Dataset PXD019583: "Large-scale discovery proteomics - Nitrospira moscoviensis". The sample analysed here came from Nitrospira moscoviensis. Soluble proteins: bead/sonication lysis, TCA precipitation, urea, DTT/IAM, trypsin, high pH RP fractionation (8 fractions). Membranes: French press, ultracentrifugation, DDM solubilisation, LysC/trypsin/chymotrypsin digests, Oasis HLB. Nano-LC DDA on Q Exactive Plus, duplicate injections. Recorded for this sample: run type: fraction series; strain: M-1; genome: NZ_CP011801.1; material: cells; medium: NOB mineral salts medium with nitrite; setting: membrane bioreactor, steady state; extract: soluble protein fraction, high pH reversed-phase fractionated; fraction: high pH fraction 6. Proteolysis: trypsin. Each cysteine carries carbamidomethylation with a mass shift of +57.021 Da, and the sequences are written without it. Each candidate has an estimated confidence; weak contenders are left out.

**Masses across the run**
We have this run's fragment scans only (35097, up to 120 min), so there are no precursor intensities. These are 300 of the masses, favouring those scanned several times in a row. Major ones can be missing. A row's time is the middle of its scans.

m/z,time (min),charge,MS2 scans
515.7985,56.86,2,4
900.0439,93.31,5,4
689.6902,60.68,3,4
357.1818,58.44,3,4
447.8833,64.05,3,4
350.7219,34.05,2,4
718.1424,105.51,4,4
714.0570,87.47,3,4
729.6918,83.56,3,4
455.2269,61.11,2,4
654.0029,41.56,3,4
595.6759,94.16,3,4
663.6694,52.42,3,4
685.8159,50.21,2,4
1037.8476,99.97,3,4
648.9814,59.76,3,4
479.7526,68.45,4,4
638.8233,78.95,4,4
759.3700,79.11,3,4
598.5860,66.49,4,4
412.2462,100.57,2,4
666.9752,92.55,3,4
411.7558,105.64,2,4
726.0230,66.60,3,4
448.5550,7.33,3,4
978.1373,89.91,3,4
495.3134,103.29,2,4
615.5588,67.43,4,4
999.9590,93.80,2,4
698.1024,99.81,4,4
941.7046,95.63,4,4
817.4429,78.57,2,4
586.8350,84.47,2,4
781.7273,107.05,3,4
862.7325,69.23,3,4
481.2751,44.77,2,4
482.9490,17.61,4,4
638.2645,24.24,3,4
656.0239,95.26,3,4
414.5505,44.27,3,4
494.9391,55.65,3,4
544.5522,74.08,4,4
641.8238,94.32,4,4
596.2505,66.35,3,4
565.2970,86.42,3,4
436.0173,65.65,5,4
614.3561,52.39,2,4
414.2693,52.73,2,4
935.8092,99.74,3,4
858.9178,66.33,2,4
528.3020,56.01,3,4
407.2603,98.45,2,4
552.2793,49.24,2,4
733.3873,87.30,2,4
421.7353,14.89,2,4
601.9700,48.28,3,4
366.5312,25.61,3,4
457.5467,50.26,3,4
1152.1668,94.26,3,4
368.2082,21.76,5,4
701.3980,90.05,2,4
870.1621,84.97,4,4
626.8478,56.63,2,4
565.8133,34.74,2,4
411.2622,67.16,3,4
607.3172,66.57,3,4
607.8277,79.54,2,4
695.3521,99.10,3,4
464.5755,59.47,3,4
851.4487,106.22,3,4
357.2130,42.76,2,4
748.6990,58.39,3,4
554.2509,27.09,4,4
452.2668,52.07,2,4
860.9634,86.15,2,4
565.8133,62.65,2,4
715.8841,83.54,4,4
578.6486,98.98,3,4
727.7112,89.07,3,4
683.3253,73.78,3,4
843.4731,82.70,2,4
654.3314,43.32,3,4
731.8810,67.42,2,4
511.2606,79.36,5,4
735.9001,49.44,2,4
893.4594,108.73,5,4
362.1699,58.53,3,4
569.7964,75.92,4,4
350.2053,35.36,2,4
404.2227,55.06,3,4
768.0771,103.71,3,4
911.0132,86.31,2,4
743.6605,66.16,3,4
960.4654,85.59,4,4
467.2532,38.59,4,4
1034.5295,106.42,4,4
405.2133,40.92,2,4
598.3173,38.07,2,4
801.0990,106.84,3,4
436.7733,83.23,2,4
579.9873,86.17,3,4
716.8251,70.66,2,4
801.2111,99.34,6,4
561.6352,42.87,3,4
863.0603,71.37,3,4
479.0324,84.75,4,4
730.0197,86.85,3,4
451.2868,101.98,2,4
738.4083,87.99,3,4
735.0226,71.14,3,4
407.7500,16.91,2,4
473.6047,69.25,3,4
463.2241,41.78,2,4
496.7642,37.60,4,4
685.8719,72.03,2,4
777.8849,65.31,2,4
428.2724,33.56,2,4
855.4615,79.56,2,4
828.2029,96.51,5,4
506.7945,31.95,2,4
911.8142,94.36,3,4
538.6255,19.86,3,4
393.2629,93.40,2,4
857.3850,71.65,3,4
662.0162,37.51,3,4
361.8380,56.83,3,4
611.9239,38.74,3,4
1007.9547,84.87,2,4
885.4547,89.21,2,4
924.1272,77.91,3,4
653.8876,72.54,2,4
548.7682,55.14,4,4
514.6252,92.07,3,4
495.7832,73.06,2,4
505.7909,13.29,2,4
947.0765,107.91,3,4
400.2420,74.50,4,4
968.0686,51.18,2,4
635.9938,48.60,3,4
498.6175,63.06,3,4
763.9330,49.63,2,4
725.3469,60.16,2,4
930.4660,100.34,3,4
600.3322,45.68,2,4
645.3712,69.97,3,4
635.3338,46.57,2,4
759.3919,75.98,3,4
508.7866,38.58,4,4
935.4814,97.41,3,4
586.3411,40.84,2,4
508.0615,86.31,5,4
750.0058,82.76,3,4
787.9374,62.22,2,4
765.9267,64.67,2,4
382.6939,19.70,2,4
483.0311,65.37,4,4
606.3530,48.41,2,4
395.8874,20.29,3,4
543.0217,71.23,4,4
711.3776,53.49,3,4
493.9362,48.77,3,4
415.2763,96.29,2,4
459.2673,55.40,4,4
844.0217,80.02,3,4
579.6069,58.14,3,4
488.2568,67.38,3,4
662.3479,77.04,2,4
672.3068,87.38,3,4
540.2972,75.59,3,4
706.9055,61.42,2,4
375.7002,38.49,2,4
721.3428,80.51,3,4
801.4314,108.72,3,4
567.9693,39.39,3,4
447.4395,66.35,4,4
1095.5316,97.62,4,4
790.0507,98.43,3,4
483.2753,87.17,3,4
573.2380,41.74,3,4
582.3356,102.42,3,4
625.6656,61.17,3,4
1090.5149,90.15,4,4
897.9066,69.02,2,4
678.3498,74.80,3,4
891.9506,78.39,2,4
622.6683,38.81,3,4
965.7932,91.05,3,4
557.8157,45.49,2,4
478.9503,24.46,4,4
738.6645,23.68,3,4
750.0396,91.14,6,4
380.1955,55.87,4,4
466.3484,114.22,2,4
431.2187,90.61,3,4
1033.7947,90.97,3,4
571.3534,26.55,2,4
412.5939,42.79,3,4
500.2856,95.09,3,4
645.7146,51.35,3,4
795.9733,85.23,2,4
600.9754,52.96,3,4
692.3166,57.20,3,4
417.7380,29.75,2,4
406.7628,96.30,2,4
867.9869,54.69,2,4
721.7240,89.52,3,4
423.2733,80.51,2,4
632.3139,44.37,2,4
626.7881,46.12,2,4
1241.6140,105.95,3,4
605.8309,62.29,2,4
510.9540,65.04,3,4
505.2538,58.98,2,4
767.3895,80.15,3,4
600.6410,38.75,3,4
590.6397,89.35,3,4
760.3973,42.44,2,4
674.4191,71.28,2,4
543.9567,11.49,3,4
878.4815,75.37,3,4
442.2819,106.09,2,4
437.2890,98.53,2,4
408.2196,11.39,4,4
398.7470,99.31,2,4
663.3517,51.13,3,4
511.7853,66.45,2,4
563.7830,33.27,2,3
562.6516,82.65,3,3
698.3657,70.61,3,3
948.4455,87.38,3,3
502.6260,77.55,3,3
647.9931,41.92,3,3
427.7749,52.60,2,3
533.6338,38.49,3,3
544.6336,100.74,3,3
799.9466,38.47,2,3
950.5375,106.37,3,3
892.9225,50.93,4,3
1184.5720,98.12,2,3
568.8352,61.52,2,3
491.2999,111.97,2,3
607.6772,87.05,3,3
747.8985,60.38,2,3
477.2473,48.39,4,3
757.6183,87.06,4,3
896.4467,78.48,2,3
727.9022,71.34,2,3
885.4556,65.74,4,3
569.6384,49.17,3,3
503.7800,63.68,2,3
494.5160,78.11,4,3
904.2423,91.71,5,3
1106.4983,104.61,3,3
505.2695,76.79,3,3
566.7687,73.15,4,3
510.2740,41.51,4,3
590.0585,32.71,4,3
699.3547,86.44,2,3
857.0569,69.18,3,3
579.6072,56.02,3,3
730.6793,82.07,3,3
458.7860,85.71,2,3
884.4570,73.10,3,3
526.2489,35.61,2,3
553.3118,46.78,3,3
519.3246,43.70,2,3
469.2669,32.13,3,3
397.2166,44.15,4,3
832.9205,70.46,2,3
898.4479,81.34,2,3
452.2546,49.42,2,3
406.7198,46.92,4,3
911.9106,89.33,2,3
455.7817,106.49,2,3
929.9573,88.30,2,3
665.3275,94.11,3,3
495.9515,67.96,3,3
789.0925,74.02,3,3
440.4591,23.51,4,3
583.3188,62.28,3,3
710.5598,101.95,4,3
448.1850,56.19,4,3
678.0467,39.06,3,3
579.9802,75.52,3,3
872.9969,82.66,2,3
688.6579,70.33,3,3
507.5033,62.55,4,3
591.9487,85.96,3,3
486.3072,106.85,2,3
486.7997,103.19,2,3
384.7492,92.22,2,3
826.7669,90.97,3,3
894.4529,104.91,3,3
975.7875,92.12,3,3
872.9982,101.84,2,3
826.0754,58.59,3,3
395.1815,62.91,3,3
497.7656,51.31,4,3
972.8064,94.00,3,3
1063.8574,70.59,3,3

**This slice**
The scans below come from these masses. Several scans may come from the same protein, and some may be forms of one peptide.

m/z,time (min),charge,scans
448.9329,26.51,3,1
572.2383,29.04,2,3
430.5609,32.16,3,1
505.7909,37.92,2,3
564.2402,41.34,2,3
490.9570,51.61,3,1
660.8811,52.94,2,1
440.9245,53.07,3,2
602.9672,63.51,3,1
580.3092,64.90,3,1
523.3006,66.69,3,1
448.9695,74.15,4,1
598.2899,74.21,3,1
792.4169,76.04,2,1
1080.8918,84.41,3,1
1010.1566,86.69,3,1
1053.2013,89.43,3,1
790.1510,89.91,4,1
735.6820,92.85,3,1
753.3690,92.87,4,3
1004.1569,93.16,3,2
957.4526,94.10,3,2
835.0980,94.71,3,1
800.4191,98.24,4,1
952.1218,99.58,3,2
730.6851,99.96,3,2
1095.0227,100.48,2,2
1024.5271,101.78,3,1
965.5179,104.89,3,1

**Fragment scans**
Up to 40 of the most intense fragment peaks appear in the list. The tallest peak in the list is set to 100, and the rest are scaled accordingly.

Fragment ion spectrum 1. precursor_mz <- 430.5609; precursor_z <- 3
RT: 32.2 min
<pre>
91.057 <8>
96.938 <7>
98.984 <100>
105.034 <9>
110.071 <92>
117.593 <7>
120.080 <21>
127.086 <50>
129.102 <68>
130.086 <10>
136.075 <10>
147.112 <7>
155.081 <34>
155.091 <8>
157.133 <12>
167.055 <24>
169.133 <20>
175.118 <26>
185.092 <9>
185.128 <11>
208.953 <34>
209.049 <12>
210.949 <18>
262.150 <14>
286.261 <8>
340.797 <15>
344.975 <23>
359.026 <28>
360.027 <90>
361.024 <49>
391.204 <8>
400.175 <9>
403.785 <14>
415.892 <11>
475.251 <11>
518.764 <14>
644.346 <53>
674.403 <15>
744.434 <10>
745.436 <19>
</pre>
Best hit: GPVSPAHPVWSR [0.99]
Protein: Class I SAM-dependent methyltransferase (NITMOv2_1802, A0A0K2GC89)
Fragment ions:
| m/z | ion |
|---|---|
| 175.118 | y1 |
| 262.150 | y2 |
| 644.346 | y5 |
| 391.204 | y6++ |
| 475.251 | y8++ |
| 518.764 | y9++ |
| 155.081 | b2 |
| 127.086 | a2 |
| 110.071 | immonium H |

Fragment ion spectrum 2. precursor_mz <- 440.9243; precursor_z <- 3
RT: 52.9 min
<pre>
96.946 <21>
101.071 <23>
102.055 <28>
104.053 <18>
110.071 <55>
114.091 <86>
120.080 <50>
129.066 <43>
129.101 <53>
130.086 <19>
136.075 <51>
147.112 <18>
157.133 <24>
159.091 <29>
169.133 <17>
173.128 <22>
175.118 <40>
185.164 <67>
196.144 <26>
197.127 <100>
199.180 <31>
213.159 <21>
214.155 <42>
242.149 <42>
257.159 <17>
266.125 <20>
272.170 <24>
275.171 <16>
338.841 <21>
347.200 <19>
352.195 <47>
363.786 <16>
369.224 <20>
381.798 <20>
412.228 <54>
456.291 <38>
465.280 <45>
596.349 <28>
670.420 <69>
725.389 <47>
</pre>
Best hit: QIGALLEAIHQK [0.99]
Protein: Hemerythrin-like domain-containing protein (NITMOv2_3944, A0A0K2GHI6)
Fragment ions:
| m/z | ion |
|---|---|
| 147.112 | y1 |
| 275.171 | y2 |
| 412.228 | y3 |
| 596.349 | y5 |
| 725.389 | y6 |
| 242.149 | b2 |
| 129.101 | y1-H2O |
| 130.086 | y1-NH3 |
| 257.159 | y2-H2O |
| 352.195 | b4-H2O |
| 465.280 | b5-H2O |
| 101.071 | a1 |
| 214.155 | a2 |
| 102.055 | immonium E |
| 110.071 | immonium H |

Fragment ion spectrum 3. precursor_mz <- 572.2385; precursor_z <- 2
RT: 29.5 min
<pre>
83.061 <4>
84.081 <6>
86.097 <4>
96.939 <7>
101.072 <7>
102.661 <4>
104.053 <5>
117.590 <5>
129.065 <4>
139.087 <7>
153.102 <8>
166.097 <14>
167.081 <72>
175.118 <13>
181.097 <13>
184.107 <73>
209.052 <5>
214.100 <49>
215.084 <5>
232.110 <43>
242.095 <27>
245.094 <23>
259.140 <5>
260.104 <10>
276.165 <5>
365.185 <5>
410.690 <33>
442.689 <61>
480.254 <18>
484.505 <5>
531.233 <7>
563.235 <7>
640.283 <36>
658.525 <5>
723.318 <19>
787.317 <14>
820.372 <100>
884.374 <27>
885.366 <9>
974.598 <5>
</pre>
Best hit: QMPM[+15.9949]CGFTR [0.99]
Protein: Glutaredoxin (grxD, A0A0K2GHQ0)
Fragment ions:
| m/z | ion |
|---|---|
| 175.118 | y1 |
| 276.165 | y2 |
| 480.254 | y4 |
| 640.283 | y5 |
| 787.317 | y6 |
| 884.374 | y7 |
| 442.689 | y7++ |
| 260.104 | b2 |
| 259.140 | y2-NH3 |
| 723.318 | y6-CH4SO |
| 820.372 | y7-CH4SO |
| 410.690 | y7-CH4SO++ |
| 242.095 | b2-H2O |
| 101.072 | a1 |
| 232.110 | a2 |
| 563.235 | prec-H2O++ |
| 104.053 | immonium M |

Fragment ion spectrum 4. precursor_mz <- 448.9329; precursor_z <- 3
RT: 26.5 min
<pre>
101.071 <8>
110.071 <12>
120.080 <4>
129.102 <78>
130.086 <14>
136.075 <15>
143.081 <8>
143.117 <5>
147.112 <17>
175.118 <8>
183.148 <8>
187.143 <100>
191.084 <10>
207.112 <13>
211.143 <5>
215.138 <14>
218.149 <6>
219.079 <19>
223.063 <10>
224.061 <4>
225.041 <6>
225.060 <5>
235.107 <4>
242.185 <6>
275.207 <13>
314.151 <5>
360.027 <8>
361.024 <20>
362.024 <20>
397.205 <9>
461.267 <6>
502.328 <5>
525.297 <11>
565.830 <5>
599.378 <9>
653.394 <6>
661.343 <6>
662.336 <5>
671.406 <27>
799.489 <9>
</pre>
Best hit: TLSMIKPIADKK [0.99]
Protein: histidine kinase (NITMOv2_0714, A0A0K2G890)
Fragment ions:
| m/z | ion |
|---|---|
| 147.112 | y1 |
| 275.207 | y2 |
| 461.267 | y4 |
| 671.406 | y6 |
| 565.830 | y10++ |
| 215.138 | b2 |
| 129.102 | y1-H2O |
| 130.086 | y1-NH3 |
| 653.394 | y6-H2O |
| 187.143 | a2 |
| 397.205 | internal PIAD |
| 525.297 | internal PIADK |

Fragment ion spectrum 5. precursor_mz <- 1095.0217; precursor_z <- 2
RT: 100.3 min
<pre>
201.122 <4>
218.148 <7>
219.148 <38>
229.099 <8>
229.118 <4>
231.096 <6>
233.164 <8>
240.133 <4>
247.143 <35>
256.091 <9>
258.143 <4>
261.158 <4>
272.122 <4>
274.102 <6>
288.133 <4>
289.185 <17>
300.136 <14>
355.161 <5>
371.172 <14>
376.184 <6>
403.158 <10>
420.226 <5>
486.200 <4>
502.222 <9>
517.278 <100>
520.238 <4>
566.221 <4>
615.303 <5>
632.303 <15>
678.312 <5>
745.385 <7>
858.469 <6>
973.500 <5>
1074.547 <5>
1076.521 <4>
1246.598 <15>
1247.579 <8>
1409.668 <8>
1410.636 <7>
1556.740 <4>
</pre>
Best hit: VFIDGTFYGDTDILDPMAAK [0.99]
Protein: Glutaredoxin (grxD, A0A0K2GHQ0)
Fragment ions:
| m/z | ion |
|---|---|
| 218.148 | y2 |
| 289.185 | y3 |
| 420.226 | y4 |
| 517.278 | y5 |
| 632.303 | y6 |
| 745.385 | y7 |
| 858.469 | y8 |
| 973.500 | y9 |
| 1074.547 | y10 |
| 1246.598 | y12 |
| 1409.668 | y13 |
| 1556.740 | y14 |
| 247.143 | b2 |
| 201.122 | y2-NH3 |
| 615.303 | b6-H2O |
| 219.148 | a2 |
| 229.099 | internal PM |
| 229.118 | internal ID |
| 233.164 | internal FI-CO |
| 256.091 | internal DGT-H2O |
| 261.158 | internal FI |
| 274.102 | internal DGT |
| 300.136 | internal PMA |
| 371.172 | internal PMAA |
| 376.184 | internal FID |

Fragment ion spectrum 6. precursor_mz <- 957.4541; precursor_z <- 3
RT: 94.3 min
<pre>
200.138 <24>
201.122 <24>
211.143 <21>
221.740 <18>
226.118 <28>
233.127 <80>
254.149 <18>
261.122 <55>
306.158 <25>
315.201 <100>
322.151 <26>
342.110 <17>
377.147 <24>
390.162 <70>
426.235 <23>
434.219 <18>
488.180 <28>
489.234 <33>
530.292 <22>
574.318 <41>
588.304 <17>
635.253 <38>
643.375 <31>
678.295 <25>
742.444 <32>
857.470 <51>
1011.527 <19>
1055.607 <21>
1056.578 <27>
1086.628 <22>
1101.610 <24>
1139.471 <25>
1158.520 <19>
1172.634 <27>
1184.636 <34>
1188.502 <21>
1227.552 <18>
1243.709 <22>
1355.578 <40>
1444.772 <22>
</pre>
Best hit: ETM[+15.9949]QFFDKYGYPYEVVDVLSQPAK [0.90]
Protein: Glutaredoxin (grxD, A0A0K2GHQ0)
Fragment ions:
| m/z | ion |
|---|---|
| 315.201 | y3 |
| 530.292 | y5 |
| 643.375 | y6 |
| 742.444 | y7 |
| 857.470 | y8 |
| 1055.607 | y10 |
| 1444.772 | y13 |
| 200.138 | y2-H2O |
| 201.122 | y2-NH3 |
| 426.235 | y4-NH3 |
| 488.180 | b4-H2O |
| 635.253 | b5-H2O |
| 1188.502 | b9-H2O |
| 377.147 | internal TM[+15.9949]Q |
| 390.162 | internal PYE |
| 489.234 | internal PYEV |
| 588.304 | internal PYEVV |

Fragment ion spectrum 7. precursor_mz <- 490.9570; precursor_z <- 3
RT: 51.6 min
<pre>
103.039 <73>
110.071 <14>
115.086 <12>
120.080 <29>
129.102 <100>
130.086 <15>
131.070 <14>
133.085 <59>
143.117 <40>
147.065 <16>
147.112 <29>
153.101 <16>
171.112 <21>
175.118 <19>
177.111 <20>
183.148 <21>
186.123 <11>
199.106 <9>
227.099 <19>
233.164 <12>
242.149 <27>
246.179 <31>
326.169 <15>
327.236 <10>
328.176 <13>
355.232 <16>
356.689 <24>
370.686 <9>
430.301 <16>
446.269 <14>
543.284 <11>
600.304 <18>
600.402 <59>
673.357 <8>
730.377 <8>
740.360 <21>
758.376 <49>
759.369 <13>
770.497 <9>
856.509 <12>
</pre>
Best hit: SRELGGTGLGLAIVK [0.99]
Protein: histidine kinase (NITMOv2_0714, A0A0K2G890)
Fragment ions:
| m/z | ion |
|---|---|
| 147.112 | y1 |
| 246.179 | y2 |
| 430.301 | y4 |
| 600.402 | y6 |
| 770.497 | y8 |
| 543.284 | b5 |
| 600.304 | b6 |
| 758.376 | b8 |
| 129.102 | y1-H2O |
| 130.086 | y1-NH3 |
| 740.360 | b8-H2O |
| 370.686 | b8-H2O++ |
| 730.377 | a8 |
| 242.149 | internal GLA |
| 355.232 | internal LGLA |

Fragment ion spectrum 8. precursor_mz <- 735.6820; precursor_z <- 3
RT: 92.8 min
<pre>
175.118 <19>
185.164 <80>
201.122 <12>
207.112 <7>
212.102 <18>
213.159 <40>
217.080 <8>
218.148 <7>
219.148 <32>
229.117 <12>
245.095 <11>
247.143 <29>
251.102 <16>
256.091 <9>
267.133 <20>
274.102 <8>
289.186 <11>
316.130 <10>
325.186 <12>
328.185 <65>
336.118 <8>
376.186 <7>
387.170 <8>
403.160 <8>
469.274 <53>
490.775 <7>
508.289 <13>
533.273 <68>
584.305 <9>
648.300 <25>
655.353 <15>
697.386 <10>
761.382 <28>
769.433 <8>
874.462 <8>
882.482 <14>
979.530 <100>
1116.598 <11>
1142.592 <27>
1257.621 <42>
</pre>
Compared with scan 5, the neutral mass is about 16.00 Da heavier. Shared peaks include scan 5's b2, y2 and y3. Moved by the same mass: that scan's y5 to 533.273, y6 to 648.300, y7 to 761.382, y8 to 874.462.
Best hit: VFIDGTFYGDTDILDPM[+15.9949]AAK [0.90]
Protein: Glutaredoxin (grxD, A0A0K2GHQ0)
Fragment ions:
| m/z | ion |
|---|---|
| 218.148 | y2 |
| 289.186 | y3 |
| 533.273 | y5 |
| 648.300 | y6 |
| 761.382 | y7 |
| 874.462 | y8 |
| 247.143 | b2 |
| 201.122 | y2-NH3 |
| 469.274 | y5-CH4SO |
| 584.305 | y6-CH4SO |
| 697.386 | y7-CH4SO |
| 219.148 | a2 |
| 256.091 | internal DGT-H2O |
| 274.102 | internal DGT |
| 316.130 | internal PM[+15.9949]A |
| 336.118 | internal YGD |
| 376.186 | internal FID |
| 387.170 | internal PM[+15.9949]AA |

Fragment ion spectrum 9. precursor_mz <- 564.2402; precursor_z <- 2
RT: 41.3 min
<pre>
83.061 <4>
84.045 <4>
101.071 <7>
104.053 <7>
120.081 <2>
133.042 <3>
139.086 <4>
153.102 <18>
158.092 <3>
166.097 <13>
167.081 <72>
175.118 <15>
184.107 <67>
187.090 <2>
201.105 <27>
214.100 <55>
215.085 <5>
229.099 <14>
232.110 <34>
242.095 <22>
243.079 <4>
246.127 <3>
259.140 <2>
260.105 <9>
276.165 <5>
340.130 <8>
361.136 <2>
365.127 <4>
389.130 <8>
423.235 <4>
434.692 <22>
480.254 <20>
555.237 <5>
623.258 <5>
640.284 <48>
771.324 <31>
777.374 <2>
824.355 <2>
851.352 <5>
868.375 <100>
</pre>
Against scan 3, this peptide measures about 16.00 Da lighter. Recurring here: scan 3's b2, y1, y2, y4 and y5. Shifted by that mass, divided by the ion's charge: scan 3's y6 to 771.324, y7 to 868.375, y7++ to 434.692.
Best hit: QMPMCGFTR [0.99]
Protein: Glutaredoxin (grxD, A0A0K2GHQ0)
Fragment ions:
| m/z | ion |
|---|---|
| 175.118 | y1 |
| 276.165 | y2 |
| 423.235 | y3 |
| 480.254 | y4 |
| 640.284 | y5 |
| 771.324 | y6 |
| 868.375 | y7 |
| 434.692 | y7++ |
| 260.105 | b2 |
| 158.092 | y1-NH3 |
| 259.140 | y2-NH3 |
| 623.258 | y5-NH3 |
| 851.352 | y7-NH3 |
| 242.095 | b2-H2O |
| 243.079 | b2-NH3 |
| 340.130 | b3-NH3 |
| 101.071 | a1 |
| 232.110 | a2 |
| 555.237 | prec-H2O++ |
| 201.105 | internal MP-CO |
| 229.099 | internal MP |
| 365.127 | internal CGF |
| 389.130 | internal PMC |
| 84.045 | immonium Q-NH3 |
| 104.053 | immonium M |
| 120.081 | immonium F |
| 133.042 | immonium C(cam) |

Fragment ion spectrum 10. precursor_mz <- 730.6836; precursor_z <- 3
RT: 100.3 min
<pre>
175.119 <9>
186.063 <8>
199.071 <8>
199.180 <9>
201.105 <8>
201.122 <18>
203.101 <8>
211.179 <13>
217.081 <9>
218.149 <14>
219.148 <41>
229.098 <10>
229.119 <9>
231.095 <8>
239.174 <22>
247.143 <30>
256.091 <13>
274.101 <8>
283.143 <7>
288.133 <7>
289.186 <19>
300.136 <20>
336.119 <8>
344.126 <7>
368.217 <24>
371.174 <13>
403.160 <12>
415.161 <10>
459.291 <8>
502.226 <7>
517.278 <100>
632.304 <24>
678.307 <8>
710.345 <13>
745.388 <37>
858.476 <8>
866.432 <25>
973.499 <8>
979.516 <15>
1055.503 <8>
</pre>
Best hit: VFIDGTFYGDTDILDPMAAK at M+1 [0.90]
Protein: Glutaredoxin (grxD, A0A0K2GHQ0)
Fragment ions:
| m/z | ion |
|---|---|
| 218.149 | y2 |
| 289.186 | y3 |
| 517.278 | y5 |
| 632.304 | y6 |
| 745.388 | y7 |
| 858.476 | y8 |
| 973.499 | y9 |
| 247.143 | b2 |
| 201.122 | y2-NH3 |
| 219.148 | a2 |
| 199.071 | internal DT-H2O |
| 201.105 | internal PM-CO |
| 217.081 | internal DT |
| 229.098 | internal PM |
| 229.119 | internal ID |
| 256.091 | internal DGT-H2O |
| 274.101 | internal DGT |
| 300.136 | internal PMA |
| 336.119 | internal YGD |
| 344.126 | internal DPM |
| 371.174 | internal PMAA |
| 415.161 | internal DPMA |

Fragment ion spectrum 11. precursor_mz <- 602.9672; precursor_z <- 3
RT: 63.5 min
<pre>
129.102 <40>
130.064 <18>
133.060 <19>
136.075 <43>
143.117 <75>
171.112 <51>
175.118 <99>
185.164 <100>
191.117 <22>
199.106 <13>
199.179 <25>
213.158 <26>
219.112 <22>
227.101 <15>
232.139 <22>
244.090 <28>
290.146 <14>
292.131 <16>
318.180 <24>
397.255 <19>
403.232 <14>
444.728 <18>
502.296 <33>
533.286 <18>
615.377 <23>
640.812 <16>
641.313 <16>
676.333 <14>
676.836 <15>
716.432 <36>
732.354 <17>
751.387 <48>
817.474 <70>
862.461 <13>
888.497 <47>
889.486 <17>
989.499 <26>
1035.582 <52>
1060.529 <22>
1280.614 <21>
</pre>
Best hit: VLDQAGYATHFAMLNR [0.99]
Protein: Arsenite methyltransferase (NITMOv2_4157, A0A0K2GIU5)
Fragment ions:
| m/z | ion |
|---|---|
| 175.118 | y1 |
| 533.286 | y4 |
| 751.387 | y6 |
| 444.728 | y7++ |
| 989.499 | y8 |
| 1060.529 | y9 |
| 1280.614 | y11 |
| 640.812 | y11++ |
| 676.333 | y12++ |
| 213.158 | b2 |
| 185.164 | a2 |
| 136.075 | immonium Y |
| 641.313 | y11++ isotope |
| 676.836 | y12++ isotope |
Probably mixed in: AVFATTLVIDR (2+), giving b2 171.112, y2 290.146, b3 318.180, y3 403.232, y4 502.296, y5 615.377, y6 716.432, y7 817.474, y9 1035.582

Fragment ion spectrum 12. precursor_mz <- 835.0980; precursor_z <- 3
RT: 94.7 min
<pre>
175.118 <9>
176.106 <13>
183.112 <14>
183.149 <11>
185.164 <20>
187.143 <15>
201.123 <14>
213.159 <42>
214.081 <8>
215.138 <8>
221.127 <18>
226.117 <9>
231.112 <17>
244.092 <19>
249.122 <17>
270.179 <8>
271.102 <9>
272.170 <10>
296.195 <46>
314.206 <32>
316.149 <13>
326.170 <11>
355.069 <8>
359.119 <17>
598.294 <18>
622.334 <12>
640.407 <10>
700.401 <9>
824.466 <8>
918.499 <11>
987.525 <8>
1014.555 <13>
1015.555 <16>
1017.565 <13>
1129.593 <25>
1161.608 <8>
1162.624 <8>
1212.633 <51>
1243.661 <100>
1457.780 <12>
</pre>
Best hit: FTISDIVADQTVPQYLIHDAQK at M+1 [0.60]
Protein: Arsenite methyltransferase (NITMOv2_4157, A0A0K2GIU5), if the peptide is right
Fragment ions:
| m/z | ion |
|---|---|
| 598.294 | y5 |
| 824.466 | y7 |
| 987.525 | y8 |
| 1212.633 | y10 |
| 249.122 | b2 |
| 231.112 | b2-H2O |
| 221.127 | a2 |

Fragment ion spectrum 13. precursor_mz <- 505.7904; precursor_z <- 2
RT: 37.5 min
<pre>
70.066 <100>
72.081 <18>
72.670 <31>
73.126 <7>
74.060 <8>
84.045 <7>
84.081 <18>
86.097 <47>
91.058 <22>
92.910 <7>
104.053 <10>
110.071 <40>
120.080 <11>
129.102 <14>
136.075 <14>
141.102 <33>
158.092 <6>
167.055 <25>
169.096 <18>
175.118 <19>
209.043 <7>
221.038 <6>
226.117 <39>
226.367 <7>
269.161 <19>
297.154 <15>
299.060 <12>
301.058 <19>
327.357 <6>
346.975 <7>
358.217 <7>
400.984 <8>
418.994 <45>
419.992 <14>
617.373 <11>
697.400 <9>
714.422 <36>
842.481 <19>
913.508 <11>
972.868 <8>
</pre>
Best hit: PAGAPPVFVR [0.99]
Protein: histidine kinase (NITMOv2_0714, A0A0K2G890)
Fragment ions:
| m/z | ion |
|---|---|
| 175.118 | y1 |
| 617.373 | y5 |
| 714.422 | y6 |
| 842.481 | y8 |
| 169.096 | b2 |
| 226.117 | b3 |
| 297.154 | b4 |
| 158.092 | y1-NH3 |
| 697.400 | y6-NH3 |
| 141.102 | a2 |
| 269.161 | a4 |
| 70.066 | immonium P |
| 72.081 | immonium V |
| 120.080 | immonium F |

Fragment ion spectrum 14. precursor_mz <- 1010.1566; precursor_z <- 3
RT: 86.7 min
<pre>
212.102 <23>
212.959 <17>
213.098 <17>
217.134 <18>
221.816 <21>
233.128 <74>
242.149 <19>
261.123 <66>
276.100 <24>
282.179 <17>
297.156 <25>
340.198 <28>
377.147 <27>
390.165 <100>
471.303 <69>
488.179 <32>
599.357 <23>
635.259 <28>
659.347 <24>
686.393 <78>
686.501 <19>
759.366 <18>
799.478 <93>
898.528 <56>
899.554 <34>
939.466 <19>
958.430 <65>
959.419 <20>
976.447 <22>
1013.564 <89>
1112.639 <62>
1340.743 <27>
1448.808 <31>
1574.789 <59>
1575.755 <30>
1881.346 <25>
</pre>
Best hit: ETM[+15.9949]QFFDKYGYPYEVVDVLSQPAKR at M+2 [0.90]
Protein: Glutaredoxin (grxD, A0A0K2GHQ0)
Fragment ions:
| m/z | ion |
|---|---|
| 471.303 | y4 |
| 599.357 | y5 |
| 686.393 | y6 |
| 799.478 | y7 |
| 1013.564 | y9 |
| 1112.639 | y10 |
| 1340.743 | y12 |
| 488.179 | b4-H2O |
| 635.259 | b5-H2O |
| 297.156 | internal QPA |
| 377.147 | internal TM[+15.9949]Q |
| 390.165 | internal PYE |

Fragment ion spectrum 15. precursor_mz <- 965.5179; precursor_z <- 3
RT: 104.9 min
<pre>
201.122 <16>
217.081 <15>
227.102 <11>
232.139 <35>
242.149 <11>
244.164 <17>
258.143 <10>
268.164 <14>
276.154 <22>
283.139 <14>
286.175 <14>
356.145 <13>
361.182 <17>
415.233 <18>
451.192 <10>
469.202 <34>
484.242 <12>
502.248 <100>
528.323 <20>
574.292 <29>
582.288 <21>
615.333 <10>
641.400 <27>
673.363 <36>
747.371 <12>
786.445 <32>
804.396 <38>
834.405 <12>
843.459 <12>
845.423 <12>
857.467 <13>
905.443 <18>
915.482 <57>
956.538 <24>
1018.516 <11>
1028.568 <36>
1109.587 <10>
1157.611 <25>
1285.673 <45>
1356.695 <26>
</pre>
Best hit: TDVPGLFLLPANADLAGAEIELVNVEGR at M+1 [0.85]
Protein: Sporulation initiation inhibitor protein soj (soj, A0A0K2G784)
Fragment ions:
| m/z | ion |
|---|---|
| 232.139 | y2 |
| 361.182 | y3 |
| 574.292 | y5 |
| 673.363 | y6 |
| 786.445 | y7 |
| 915.482 | y8 |
| 1028.568 | y9 |
| 1157.611 | y10 |
| 1285.673 | y12 |
| 1356.695 | y13 |
| 217.081 | b2 |
| 843.459 | b8 |
| 956.538 | b9 |
| 242.149 | internal LAG |
| 268.164 | internal PGL |
| 283.139 | internal PAN |
| 415.233 | internal PGLF |
| 469.202 | internal PANAD |
| 582.288 | internal PANADL |
| 641.400 | internal PGLFLL |

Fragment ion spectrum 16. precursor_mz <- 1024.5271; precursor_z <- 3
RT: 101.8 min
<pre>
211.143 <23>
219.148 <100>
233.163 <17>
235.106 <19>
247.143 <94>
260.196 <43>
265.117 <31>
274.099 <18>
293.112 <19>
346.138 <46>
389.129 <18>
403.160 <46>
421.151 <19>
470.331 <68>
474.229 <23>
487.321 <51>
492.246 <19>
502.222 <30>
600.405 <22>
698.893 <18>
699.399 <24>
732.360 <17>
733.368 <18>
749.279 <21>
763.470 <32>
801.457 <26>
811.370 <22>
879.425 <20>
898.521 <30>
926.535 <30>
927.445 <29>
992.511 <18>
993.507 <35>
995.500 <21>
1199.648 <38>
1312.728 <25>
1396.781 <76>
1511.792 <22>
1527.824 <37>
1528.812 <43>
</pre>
Best hit: VFIDGTFYGDTDILDPMAAKGEIEPLLK at M+3 [0.60]
Protein: Glutaredoxin (grxD, A0A0K2GHQ0), if the peptide is right
Fragment ions:
| m/z | ion |
|---|---|
| 260.196 | y2 |
| 470.331 | y4 |
| 898.521 | y8 |
| 1396.781 | y13 |
| 698.893 | y13++ |
| 247.143 | b2 |
| 219.148 | a2 |
| 389.129 | internal GDTD |
| 699.399 | y13++ isotope |

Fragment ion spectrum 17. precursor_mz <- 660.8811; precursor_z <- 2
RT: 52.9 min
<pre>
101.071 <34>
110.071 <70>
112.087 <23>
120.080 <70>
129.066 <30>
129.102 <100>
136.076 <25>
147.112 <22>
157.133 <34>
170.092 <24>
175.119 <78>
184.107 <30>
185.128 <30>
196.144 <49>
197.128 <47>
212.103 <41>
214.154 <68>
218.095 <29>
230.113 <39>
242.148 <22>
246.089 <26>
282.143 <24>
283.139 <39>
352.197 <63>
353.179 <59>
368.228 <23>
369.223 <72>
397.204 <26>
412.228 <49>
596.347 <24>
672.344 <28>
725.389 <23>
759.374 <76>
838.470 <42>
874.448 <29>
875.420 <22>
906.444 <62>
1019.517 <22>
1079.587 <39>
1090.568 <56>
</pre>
The same neutral mass as scan 2, at another charge and at about the same time. Recurring here: that scan's b2, y1, y3, y5 and y6.
Best hit: QIGALLEAIHQK [0.99]
Protein: Hemerythrin-like domain-containing protein (NITMOv2_3944, A0A0K2GHI6)
Fragment ions:
| m/z | ion |
|---|---|
| 147.112 | y1 |
| 412.228 | y3 |
| 596.347 | y5 |
| 725.389 | y6 |
| 838.470 | y7 |
| 242.148 | b2 |
| 129.102 | y1-H2O |
| 282.143 | b3-NH3 |
| 352.197 | b4-H2O |
| 353.179 | b4-NH3 |
| 101.071 | a1 |
| 214.154 | a2 |
| 110.071 | immonium H |

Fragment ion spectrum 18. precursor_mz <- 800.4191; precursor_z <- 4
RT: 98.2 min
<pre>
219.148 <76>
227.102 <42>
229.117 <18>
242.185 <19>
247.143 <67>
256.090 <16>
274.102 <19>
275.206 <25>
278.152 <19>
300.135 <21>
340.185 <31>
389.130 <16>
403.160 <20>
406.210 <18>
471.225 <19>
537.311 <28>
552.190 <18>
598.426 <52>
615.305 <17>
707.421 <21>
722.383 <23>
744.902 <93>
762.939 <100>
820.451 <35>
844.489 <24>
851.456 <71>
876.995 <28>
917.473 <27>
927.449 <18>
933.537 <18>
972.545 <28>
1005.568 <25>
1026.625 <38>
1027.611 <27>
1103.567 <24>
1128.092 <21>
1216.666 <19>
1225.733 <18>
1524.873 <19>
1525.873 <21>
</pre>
Best hit: VFIDGTFYGDTDILDPMAAKGEIEPLLKK at M+2 [0.90]
Protein: Glutaredoxin (grxD, A0A0K2GHQ0)
Fragment ions:
| m/z | ion |
|---|---|
| 275.206 | y2 |
| 598.426 | y5 |
| 1524.873 | y14 |
| 762.939 | y14++ |
| 820.451 | y15++ |
| 876.995 | y16++ |
| 933.537 | y17++ |
| 247.143 | b2 |
| 615.305 | b6-H2O |
| 219.148 | a2 |
| 256.090 | internal DGT-H2O |
| 274.102 | internal DGT |
| 300.135 | internal PMA |
| 340.185 | internal IEP |
| 389.130 | internal GDTD |
| 1525.873 | y14 isotope |

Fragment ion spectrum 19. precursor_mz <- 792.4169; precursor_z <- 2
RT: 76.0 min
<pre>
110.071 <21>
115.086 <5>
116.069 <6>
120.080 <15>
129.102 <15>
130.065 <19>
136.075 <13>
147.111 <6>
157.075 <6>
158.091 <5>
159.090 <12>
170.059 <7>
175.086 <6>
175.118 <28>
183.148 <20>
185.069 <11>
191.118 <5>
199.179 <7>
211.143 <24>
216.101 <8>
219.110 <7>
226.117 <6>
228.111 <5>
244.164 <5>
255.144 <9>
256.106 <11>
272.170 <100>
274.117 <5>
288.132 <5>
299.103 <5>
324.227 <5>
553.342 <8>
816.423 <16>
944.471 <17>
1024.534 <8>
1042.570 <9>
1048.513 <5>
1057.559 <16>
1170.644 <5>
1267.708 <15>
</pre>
Best hit: WEPLLQTLSNEPR at M+1 [0.99]
Protein: 3-hydroxyacid dehydrogenase (NITMOv2_4821, A0A0K2GK06)
Fragment ions:
| m/z | ion |
|---|---|
| 175.118 | y1 |
| 272.170 | y2 |
| 816.423 | y7 |
| 944.471 | y8 |
| 1057.559 | y9 |
| 1170.644 | y10 |
| 1267.708 | y11 |
| 158.091 | y1-NH3 |
| 255.144 | y2-NH3 |
| 288.132 | a2 |
| 183.148 | internal PL-CO |
| 211.143 | internal PL |
| 324.227 | internal PLL |
| 159.090 | immonium W |

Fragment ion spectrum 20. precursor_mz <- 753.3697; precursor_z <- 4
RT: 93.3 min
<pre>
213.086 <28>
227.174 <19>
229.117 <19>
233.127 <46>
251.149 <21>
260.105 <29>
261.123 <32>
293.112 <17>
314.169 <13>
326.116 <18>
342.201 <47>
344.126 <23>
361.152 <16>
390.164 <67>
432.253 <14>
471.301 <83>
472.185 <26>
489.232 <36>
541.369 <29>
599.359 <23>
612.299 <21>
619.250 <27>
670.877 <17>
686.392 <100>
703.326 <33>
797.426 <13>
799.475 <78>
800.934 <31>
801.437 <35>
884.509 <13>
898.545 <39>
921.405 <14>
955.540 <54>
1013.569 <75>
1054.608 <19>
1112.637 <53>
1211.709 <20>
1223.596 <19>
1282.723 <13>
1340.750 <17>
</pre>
Best hit: ETMQFFDKYGYPYEVVDVLSQPAKR [0.90]
Protein: Glutaredoxin (grxD, A0A0K2GHQ0)
Fragment ions:
| m/z | ion |
|---|---|
| 471.301 | y4 |
| 599.359 | y5 |
| 686.392 | y6 |
| 799.475 | y7 |
| 898.545 | y8 |
| 1013.569 | y9 |
| 1112.637 | y10 |
| 1211.709 | y11 |
| 1340.750 | y12 |
| 670.877 | y12++ |
| 800.934 | y14++ |
| 213.086 | b2-H2O |
| 344.126 | b3-H2O |
| 472.185 | b4-H2O |
| 619.250 | b5-H2O |
| 229.117 | internal EV |
| 233.127 | internal YP-CO |
| 260.105 | internal MQ |
| 261.123 | internal YP |
| 293.112 | internal YE |
| 314.169 | internal VVD |
| 361.152 | internal TMQ |
| 390.164 | internal PYE |
| 489.232 | internal PYEV |
| 703.326 | internal PYEVVD |
| 801.437 | y14++ isotope |

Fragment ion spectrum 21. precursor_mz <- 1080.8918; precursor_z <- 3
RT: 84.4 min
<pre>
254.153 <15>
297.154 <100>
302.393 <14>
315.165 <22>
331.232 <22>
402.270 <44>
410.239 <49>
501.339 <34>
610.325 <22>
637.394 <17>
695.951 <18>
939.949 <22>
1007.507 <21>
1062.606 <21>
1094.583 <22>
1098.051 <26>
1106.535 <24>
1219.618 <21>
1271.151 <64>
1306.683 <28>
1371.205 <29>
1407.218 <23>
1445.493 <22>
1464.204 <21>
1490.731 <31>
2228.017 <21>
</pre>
Best hit: NVTLAEAPSYGRPGILYNAASSGSQAYVALAK at M+1 [0.90]
Protein: Sporulation initiation inhibitor protein soj (soj, A0A0K2G784)
Fragment ions:
| m/z | ion |
|---|---|
| 331.232 | y3 |
| 402.270 | y4 |
| 501.339 | y5 |
| 1094.583 | y11 |
| 1271.151 | y25++ |
| 1306.683 | y26++ |
| 1371.205 | y27++ |
| 315.165 | b3 |
| 297.154 | b3-H2O |
| 410.239 | b4-H2O |
| 610.325 | b6-H2O |

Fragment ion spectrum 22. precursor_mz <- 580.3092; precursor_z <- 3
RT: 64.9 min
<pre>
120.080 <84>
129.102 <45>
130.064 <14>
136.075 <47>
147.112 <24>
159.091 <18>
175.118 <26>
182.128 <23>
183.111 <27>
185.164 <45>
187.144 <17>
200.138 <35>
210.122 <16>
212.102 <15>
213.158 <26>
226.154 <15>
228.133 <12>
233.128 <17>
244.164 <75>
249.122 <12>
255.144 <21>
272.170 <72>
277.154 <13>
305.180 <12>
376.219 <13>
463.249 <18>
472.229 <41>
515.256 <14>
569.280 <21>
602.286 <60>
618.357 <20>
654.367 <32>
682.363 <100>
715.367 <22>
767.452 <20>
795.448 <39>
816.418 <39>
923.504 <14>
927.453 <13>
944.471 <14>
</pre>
Best hit: RWEPLLQTLSNEPR [0.99]
Protein: 3-hydroxyacid dehydrogenase (NITMOv2_4821, A0A0K2GK06)
Fragment ions:
| m/z | ion |
|---|---|
| 175.118 | y1 |
| 272.170 | y2 |
| 515.256 | y4 |
| 602.286 | y5 |
| 715.367 | y6 |
| 816.418 | y7 |
| 944.471 | y8 |
| 472.229 | b3 |
| 569.280 | b4 |
| 682.363 | b5 |
| 795.448 | b6 |
| 923.504 | b7 |
| 255.144 | y2-NH3 |
| 927.453 | y8-NH3 |
| 654.367 | a5 |
| 767.452 | a6 |
| 159.091 | immonium W |

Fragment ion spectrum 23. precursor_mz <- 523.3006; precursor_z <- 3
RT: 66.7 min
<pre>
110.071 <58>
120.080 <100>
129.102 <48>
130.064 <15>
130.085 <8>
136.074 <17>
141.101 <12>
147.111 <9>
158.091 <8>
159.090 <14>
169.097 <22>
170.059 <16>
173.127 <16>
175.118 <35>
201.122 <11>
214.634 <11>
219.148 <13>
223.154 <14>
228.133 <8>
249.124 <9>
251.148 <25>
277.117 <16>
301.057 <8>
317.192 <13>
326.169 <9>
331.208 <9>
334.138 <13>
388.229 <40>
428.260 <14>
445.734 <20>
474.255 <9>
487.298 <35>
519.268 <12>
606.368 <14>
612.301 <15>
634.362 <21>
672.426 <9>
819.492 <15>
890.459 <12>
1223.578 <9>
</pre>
Best hit: HLLKDVDLFVAAAR [0.90]
Protein: 3-hydroxyacid dehydrogenase (NITMOv2_4821, A0A0K2GK06)
Fragment ions:
| m/z | ion |
|---|---|
| 175.118 | y1 |
| 317.192 | y3 |
| 388.229 | y4 |
| 487.298 | y5 |
| 634.362 | y6 |
| 251.148 | b2 |
| 158.091 | y1-NH3 |
| 223.154 | a2 |
| 110.071 | immonium H |
| 120.080 | immonium F |

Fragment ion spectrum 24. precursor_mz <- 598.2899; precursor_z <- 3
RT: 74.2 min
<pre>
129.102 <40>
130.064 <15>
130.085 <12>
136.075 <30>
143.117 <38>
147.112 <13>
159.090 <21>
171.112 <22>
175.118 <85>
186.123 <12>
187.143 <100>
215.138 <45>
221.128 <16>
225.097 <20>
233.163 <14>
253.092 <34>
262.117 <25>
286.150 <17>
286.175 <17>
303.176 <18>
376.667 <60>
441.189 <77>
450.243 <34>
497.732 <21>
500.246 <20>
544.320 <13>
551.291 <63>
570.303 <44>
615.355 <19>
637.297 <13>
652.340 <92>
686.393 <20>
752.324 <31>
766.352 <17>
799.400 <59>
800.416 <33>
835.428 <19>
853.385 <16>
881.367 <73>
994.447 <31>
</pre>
Best hit: DHDRLDELFTTFQR [0.99]
Protein: Hemerythrin-like domain-containing protein (NITMOv2_3944, A0A0K2GHI6)
Fragment ions:
| m/z | ion |
|---|---|
| 175.118 | y1 |
| 303.176 | y2 |
| 450.243 | y3 |
| 551.291 | y4 |
| 652.340 | y5 |
| 799.400 | y6 |
| 253.092 | b2 |
| 637.297 | b5 |
| 752.324 | b6 |
| 376.667 | b6++ |
| 881.367 | b7 |
| 441.189 | b7++ |
| 994.447 | b8 |
| 497.732 | b8++ |
| 286.150 | y2-NH3 |
| 225.097 | a2 |
| 500.246 | internal DRLD |

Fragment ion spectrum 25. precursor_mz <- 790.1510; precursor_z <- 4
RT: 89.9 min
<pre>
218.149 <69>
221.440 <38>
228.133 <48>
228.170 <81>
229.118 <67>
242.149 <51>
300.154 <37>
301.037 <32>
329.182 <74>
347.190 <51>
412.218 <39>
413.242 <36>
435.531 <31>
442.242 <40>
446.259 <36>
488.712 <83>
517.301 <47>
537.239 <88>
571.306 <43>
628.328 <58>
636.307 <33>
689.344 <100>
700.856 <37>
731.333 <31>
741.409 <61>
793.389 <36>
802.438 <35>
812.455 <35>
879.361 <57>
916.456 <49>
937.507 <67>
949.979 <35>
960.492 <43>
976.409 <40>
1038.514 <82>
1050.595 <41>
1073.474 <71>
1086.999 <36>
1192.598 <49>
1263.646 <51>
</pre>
Best hit: LALDSAGIAAAQVDYINAHATSTTIGDAVEAK [0.99]
Protein: 3-oxoacyl-[acyl-carrier-protein] synthase 2 (fabF, A0A0K2GCE9)
Fragment ions:
| m/z | ion |
|---|---|
| 218.149 | y2 |
| 347.190 | y3 |
| 446.259 | y4 |
| 517.301 | y5 |
| 689.344 | y7 |
| 802.438 | y8 |
| 1192.598 | y12 |
| 1263.646 | y13 |
| 700.856 | y14++ |
| 793.389 | y16++ |
| 1038.514 | y20++ |
| 413.242 | b4 |
| 571.306 | b6 |
| 628.328 | b7 |
| 741.409 | b8 |
| 812.455 | b9 |
| 329.182 | y3-H2O |
| 228.133 | internal QV |
| 229.118 | internal LD |
| 242.149 | internal AGI |
| 300.154 | internal ALD |

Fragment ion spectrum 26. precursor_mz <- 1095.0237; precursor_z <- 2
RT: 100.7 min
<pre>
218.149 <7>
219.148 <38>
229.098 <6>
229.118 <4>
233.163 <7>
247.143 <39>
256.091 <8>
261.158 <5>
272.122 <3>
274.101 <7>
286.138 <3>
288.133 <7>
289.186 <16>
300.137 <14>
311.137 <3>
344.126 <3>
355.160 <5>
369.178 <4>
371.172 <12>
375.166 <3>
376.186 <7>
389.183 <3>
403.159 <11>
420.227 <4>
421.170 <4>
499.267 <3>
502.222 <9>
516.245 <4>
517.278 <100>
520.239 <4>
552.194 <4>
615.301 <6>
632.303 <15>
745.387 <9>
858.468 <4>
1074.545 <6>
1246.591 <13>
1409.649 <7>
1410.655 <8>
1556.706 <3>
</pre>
Same precursor as scan 5 and at about the same time. Recurring here: scan 5's y4, y5, y6, y7, y8, y10, y12 and y13.
Best hit: VFIDGTFYGDTDILDPMAAK [0.99]
Protein: Glutaredoxin (grxD, A0A0K2GHQ0)
Fragment ions:
| m/z | ion |
|---|---|
| 218.149 | y2 |
| 289.186 | y3 |
| 420.227 | y4 |
| 517.278 | y5 |
| 632.303 | y6 |
| 745.387 | y7 |
| 858.468 | y8 |
| 1074.545 | y10 |
| 1246.591 | y12 |
| 1409.649 | y13 |
| 247.143 | b2 |
| 219.148 | a2 |
| 229.098 | internal PM |
| 229.118 | internal ID |
| 233.163 | internal FI-CO |
| 256.091 | internal DGT-H2O |
| 261.158 | internal FI |
| 274.101 | internal DGT |
| 286.138 | internal IDG |
| 300.137 | internal PMA |
| 311.137 | internal FY |
| 344.126 | internal DPM |
| 371.172 | internal PMAA |
| 376.186 | internal FID |
| 421.170 | internal DGTF |
| 1410.655 | y13 isotope |

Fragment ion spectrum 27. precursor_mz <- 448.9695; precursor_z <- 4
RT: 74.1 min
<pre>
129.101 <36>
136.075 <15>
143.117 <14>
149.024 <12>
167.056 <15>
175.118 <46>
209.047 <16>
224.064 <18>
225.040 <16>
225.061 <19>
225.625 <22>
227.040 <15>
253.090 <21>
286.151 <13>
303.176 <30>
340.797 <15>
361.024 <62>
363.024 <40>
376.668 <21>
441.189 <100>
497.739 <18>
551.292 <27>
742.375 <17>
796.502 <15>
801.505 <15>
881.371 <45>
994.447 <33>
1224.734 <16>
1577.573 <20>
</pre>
Same neutral mass as scan 24, at another charge and at about the same time. The peaks in common include scan 24's b2, b6++, b7, b7++, b8, y1, y2 and y4.
Best hit: DHDRLDELFTTFQR [0.99]
Protein: Hemerythrin-like domain-containing protein (NITMOv2_3944, A0A0K2GHI6)
Fragment ions:
| m/z | ion |
|---|---|
| 175.118 | y1 |
| 303.176 | y2 |
| 225.625 | y3++ |
| 551.292 | y4 |
| 253.090 | b2 |
| 376.668 | b6++ |
| 881.371 | b7 |
| 441.189 | b7++ |
| 994.447 | b8 |
| 286.151 | y2-NH3 |

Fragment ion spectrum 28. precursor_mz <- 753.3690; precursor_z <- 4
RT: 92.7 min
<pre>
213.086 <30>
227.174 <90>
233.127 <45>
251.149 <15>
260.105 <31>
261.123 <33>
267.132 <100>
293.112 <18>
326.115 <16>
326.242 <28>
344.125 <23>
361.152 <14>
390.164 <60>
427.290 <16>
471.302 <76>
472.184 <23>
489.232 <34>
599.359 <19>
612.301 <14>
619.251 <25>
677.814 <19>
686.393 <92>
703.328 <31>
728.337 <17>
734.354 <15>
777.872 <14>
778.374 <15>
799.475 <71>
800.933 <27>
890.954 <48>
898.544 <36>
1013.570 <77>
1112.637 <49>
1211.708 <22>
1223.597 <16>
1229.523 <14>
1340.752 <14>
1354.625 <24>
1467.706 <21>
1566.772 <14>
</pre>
The same precursor as scan 20. Shared peaks include that scan's y6, y7, y8, y9, y10, y11, y12 and y14++.
Best hit: ETMQFFDKYGYPYEVVDVLSQPAKR [0.90]
Protein: Glutaredoxin (grxD, A0A0K2GHQ0)
Fragment ions:
| m/z | ion |
|---|---|
| 471.302 | y4 |
| 599.359 | y5 |
| 686.393 | y6 |
| 799.475 | y7 |
| 898.544 | y8 |
| 1013.570 | y9 |
| 1112.637 | y10 |
| 1211.708 | y11 |
| 1340.752 | y12 |
| 800.933 | y14++ |
| 1354.625 | b23++ |
| 213.086 | b2-H2O |
| 344.125 | b3-H2O |
| 472.184 | b4-H2O |
| 619.251 | b5-H2O |
| 1229.523 | b10-H2O |
| 233.127 | internal YP-CO |
| 260.105 | internal MQ |
| 261.123 | internal YP |
| 293.112 | internal YE |
| 361.152 | internal TMQ |
| 390.164 | internal PYE |
| 489.232 | internal PYEV |
| 703.328 | internal PYEVVD |

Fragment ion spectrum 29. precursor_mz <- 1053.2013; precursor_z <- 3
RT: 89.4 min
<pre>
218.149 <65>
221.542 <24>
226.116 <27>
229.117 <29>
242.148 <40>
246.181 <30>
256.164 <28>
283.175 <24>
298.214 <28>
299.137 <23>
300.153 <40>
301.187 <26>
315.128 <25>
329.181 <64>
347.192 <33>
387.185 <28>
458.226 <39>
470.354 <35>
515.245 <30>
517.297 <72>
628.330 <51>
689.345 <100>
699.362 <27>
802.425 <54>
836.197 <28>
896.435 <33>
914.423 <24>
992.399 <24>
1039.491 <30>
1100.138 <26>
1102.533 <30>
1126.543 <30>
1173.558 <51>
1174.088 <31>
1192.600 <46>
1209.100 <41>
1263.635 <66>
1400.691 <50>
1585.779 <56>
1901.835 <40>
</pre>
The same neutral mass as scan 25, in a different charge state and at about the same time. Shared peaks include that scan's b7, y2, y3, y5, y7, y8, y12 and y13.
Best hit: LALDSAGIAAAQVDYINAHATSTTIGDAVEAK [0.90]
Protein: 3-oxoacyl-[acyl-carrier-protein] synthase 2 (fabF, A0A0K2GCE9)
Fragment ions:
| m/z | ion |
|---|---|
| 218.149 | y2 |
| 347.192 | y3 |
| 517.297 | y5 |
| 689.345 | y7 |
| 802.425 | y8 |
| 1192.600 | y12 |
| 1263.635 | y13 |
| 1400.691 | y14 |
| 1585.779 | y16 |
| 1102.533 | y21++ |
| 1209.100 | y24++ |
| 298.214 | b3 |
| 628.330 | b7 |
| 329.181 | y3-H2O |
| 229.117 | internal LD |
| 242.148 | internal AGI |
| 256.164 | internal IAA |
| 300.153 | internal ALD |
| 387.185 | internal ALDS |

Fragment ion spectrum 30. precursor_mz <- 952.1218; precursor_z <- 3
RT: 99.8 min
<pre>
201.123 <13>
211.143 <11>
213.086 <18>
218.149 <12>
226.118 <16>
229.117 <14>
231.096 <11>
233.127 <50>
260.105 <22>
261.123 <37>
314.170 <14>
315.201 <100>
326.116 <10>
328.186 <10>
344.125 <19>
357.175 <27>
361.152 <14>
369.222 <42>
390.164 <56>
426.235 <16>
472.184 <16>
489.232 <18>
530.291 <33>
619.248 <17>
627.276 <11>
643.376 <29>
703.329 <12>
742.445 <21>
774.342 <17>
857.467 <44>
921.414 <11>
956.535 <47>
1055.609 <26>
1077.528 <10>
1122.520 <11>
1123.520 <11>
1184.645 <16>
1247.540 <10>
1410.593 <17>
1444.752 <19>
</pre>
Relative to scan 6, the neutral mass is about 16.00 Da lighter. The peaks in common include that scan's y3, y5, y6, y7, y8, y10 and y13.
Best hit: ETMQFFDKYGYPYEVVDVLSQPAK [0.99]
Protein: Glutaredoxin (grxD, A0A0K2GHQ0)
Fragment ions:
| m/z | ion |
|---|---|
| 218.149 | y2 |
| 315.201 | y3 |
| 530.291 | y5 |
| 643.376 | y6 |
| 742.445 | y7 |
| 857.467 | y8 |
| 956.535 | y9 |
| 1055.609 | y10 |
| 1184.645 | y11 |
| 1444.752 | y13 |
| 231.096 | b2 |
| 1247.540 | b10 |
| 1410.593 | b11 |
| 201.123 | y2-NH3 |
| 426.235 | y4-NH3 |
| 213.086 | b2-H2O |
| 344.125 | b3-H2O |
| 472.184 | b4-H2O |
| 619.248 | b5-H2O |
| 226.118 | internal QP |
| 229.117 | internal EV |
| 233.127 | internal YP-CO |
| 260.105 | internal MQ |
| 261.123 | internal YP |
| 314.170 | internal VVD |
| 328.186 | internal EVV |
| 361.152 | internal TMQ |
| 390.164 | internal PYE |
| 489.232 | internal PYEV |
| 703.329 | internal PYEVVD |

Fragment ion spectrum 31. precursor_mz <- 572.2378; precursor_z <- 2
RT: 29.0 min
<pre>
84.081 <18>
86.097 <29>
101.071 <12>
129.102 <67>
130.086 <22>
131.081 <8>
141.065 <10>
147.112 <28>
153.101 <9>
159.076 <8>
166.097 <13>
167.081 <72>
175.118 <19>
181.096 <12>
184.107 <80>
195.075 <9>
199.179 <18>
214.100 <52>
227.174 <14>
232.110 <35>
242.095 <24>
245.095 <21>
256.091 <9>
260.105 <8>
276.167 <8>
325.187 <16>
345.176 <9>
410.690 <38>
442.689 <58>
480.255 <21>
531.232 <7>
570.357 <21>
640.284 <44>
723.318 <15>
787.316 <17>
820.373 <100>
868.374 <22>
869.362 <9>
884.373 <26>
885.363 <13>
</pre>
The same precursor as scan 3 and at about the same time. The peaks in common include scan 3's b2, y1, y2, y4, y5, y6, y7 and y7++.
Best hit: QMPM[+15.9949]CGFTR [0.99]
Protein: Glutaredoxin (grxD, A0A0K2GHQ0)
Fragment ions:
| m/z | ion |
|---|---|
| 175.118 | y1 |
| 276.167 | y2 |
| 480.255 | y4 |
| 640.284 | y5 |
| 787.316 | y6 |
| 884.373 | y7 |
| 442.689 | y7++ |
| 260.105 | b2 |
| 723.318 | y6-CH4SO |
| 820.373 | y7-CH4SO |
| 410.690 | y7-CH4SO++ |
| 242.095 | b2-H2O |
| 101.071 | a1 |
| 232.110 | a2 |

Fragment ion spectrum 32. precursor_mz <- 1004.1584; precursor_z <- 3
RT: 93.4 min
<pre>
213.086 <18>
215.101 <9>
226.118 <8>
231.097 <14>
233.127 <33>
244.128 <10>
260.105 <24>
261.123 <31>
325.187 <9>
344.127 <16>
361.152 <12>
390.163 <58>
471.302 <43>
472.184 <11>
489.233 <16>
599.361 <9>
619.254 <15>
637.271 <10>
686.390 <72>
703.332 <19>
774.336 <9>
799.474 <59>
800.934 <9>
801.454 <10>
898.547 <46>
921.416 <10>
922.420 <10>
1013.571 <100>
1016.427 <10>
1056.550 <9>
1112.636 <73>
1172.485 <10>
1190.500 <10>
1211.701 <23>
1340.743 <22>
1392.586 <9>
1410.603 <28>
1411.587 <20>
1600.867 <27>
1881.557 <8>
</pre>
The same neutral mass as scan 20, in a different charge state and at about the same time. Shared peaks include scan 20's y6, y7, y8, y9, y10, y11, y12 and y14++.
Best hit: ETMQFFDKYGYPYEVVDVLSQPAKR [0.99]
Protein: Glutaredoxin (grxD, A0A0K2GHQ0)
Fragment ions:
| m/z | ion |
|---|---|
| 471.302 | y4 |
| 599.361 | y5 |
| 686.390 | y6 |
| 799.474 | y7 |
| 898.547 | y8 |
| 1013.571 | y9 |
| 1112.636 | y10 |
| 1211.701 | y11 |
| 1340.743 | y12 |
| 1600.867 | y14 |
| 800.934 | y14++ |
| 1056.550 | y18++ |
| 231.097 | b2 |
| 637.271 | b5 |
| 1190.500 | b9 |
| 1410.603 | b11 |
| 213.086 | b2-H2O |
| 344.127 | b3-H2O |
| 472.184 | b4-H2O |
| 619.254 | b5-H2O |
| 1172.485 | b9-H2O |
| 1392.586 | b11-H2O |
| 215.101 | internal VD |
| 226.118 | internal QP |
| 233.127 | internal YP-CO |
| 244.128 | internal DK |
| 260.105 | internal MQ |
| 261.123 | internal YP |
| 361.152 | internal TMQ |
| 390.163 | internal PYE |
| 489.233 | internal PYEV |

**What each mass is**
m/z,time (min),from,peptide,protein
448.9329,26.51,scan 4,TLSMIKPIADKK,histidine kinase (A0A0K2G890)
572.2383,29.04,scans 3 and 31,QMPM[+15.9949]CGFTR,grxD
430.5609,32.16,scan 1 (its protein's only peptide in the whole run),GPVSPAHPVWSR,Class I SAM-dependent methyltransferase (A0A0K2GC89) (rests on one peptide)
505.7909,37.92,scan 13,PAGAPPVFVR,histidine kinase (A0A0K2G890)
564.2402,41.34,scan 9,QMPMCGFTR,grxD
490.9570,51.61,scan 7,SRELGGTGLGLAIVK,histidine kinase (A0A0K2G890)
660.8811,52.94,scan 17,QIGALLEAIHQK,Hemerythrin-like domain-containing protein (A0A0K2GHI6)
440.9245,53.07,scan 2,QIGALLEAIHQK,Hemerythrin-like domain-containing protein (A0A0K2GHI6)
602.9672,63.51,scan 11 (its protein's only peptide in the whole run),VLDQAGYATHFAMLNR,Arsenite methyltransferase (A0A0K2GIU5) (rests on one peptide)
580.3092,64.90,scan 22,RWEPLLQTLSNEPR,3-hydroxyacid dehydrogenase (A0A0K2GK06)
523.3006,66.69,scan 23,HLLKDVDLFVAAAR,3-hydroxyacid dehydrogenase (A0A0K2GK06)
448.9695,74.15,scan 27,DHDRLDELFTTFQR,Hemerythrin-like domain-containing protein (A0A0K2GHI6)
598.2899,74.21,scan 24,DHDRLDELFTTFQR,Hemerythrin-like domain-containing protein (A0A0K2GHI6)
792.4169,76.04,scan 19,WEPLLQTLSNEPR at M+1,3-hydroxyacid dehydrogenase (A0A0K2GK06)
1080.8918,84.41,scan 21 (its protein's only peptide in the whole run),NVTLAEAPSYGRPGILYNAASSGSQAYVALAK at M+1,soj (rests on one peptide)
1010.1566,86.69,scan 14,ETM[+15.9949]QFFDKYGYPYEVVDVLSQPAKR at M+2,grxD
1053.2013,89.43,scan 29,LALDSAGIAAAQVDYINAHATSTTIGDAVEAK,fabF
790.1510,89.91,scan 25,LALDSAGIAAAQVDYINAHATSTTIGDAVEAK,fabF
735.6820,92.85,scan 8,VFIDGTFYGDTDILDPM[+15.9949]AAK,grxD
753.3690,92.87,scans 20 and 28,ETMQFFDKYGYPYEVVDVLSQPAKR,grxD
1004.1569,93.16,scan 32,ETMQFFDKYGYPYEVVDVLSQPAKR,grxD
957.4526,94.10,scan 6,ETM[+15.9949]QFFDKYGYPYEVVDVLSQPAK,grxD
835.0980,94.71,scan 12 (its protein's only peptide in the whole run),FTISDIVADQTVPQYLIHDAQK at M+1 (uncertain),"Arsenite methyltransferase (A0A0K2GIU5), if the peptide is right (rests on one peptide)"
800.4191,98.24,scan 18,VFIDGTFYGDTDILDPMAAKGEIEPLLKK at M+2,grxD
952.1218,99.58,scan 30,ETMQFFDKYGYPYEVVDVLSQPAK,grxD
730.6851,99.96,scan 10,VFIDGTFYGDTDILDPMAAK at M+1,grxD
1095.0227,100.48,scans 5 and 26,VFIDGTFYGDTDILDPMAAK,grxD
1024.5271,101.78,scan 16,VFIDGTFYGDTDILDPMAAKGEIEPLLK at M+3 (uncertain),"grxD, if the peptide is right"
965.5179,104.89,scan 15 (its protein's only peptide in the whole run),TDVPGLFLLPANADLAGAEIELVNVEGR at M+1,soj (rests on one peptide)

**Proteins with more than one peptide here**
- Scans 2, 17, 24 and 27: 2 peptides of Hemerythrin-like domain-containing protein (NITMOv2_3944, A0A0K2GHI6). These scans cover residues 14-27 and 83-94 of its 161 residues.
- Scans 3, 5, 6, 8, 9, 10, 14, 18, 20, 26, 28, 30, 31 and 32: 5 peptides of Glutaredoxin (grxD, A0A0K2GHQ0). These scans cover residues 27-60 and 75-103 of its 107 residues. Scan 16 may belong here too.
- Scans 4, 7 and 13: 3 peptides of histidine kinase (NITMOv2_0714, A0A0K2G890). These scans cover residues 149-158, 455-466 and 560-574 of its 618 residues.
- Scans 15 and 21: 2 peptides of Sporulation initiation inhibitor protein soj (soj, A0A0K2G784). These scans cover residues 77-104 and 216-247 of its 258 residues.
- Scans 19, 22 and 23: 3 peptides of 3-hydroxyacid dehydrogenase (NITMOv2_4821, A0A0K2GK06). These scans cover residues 143-156 and 234-247 of its 289 residues.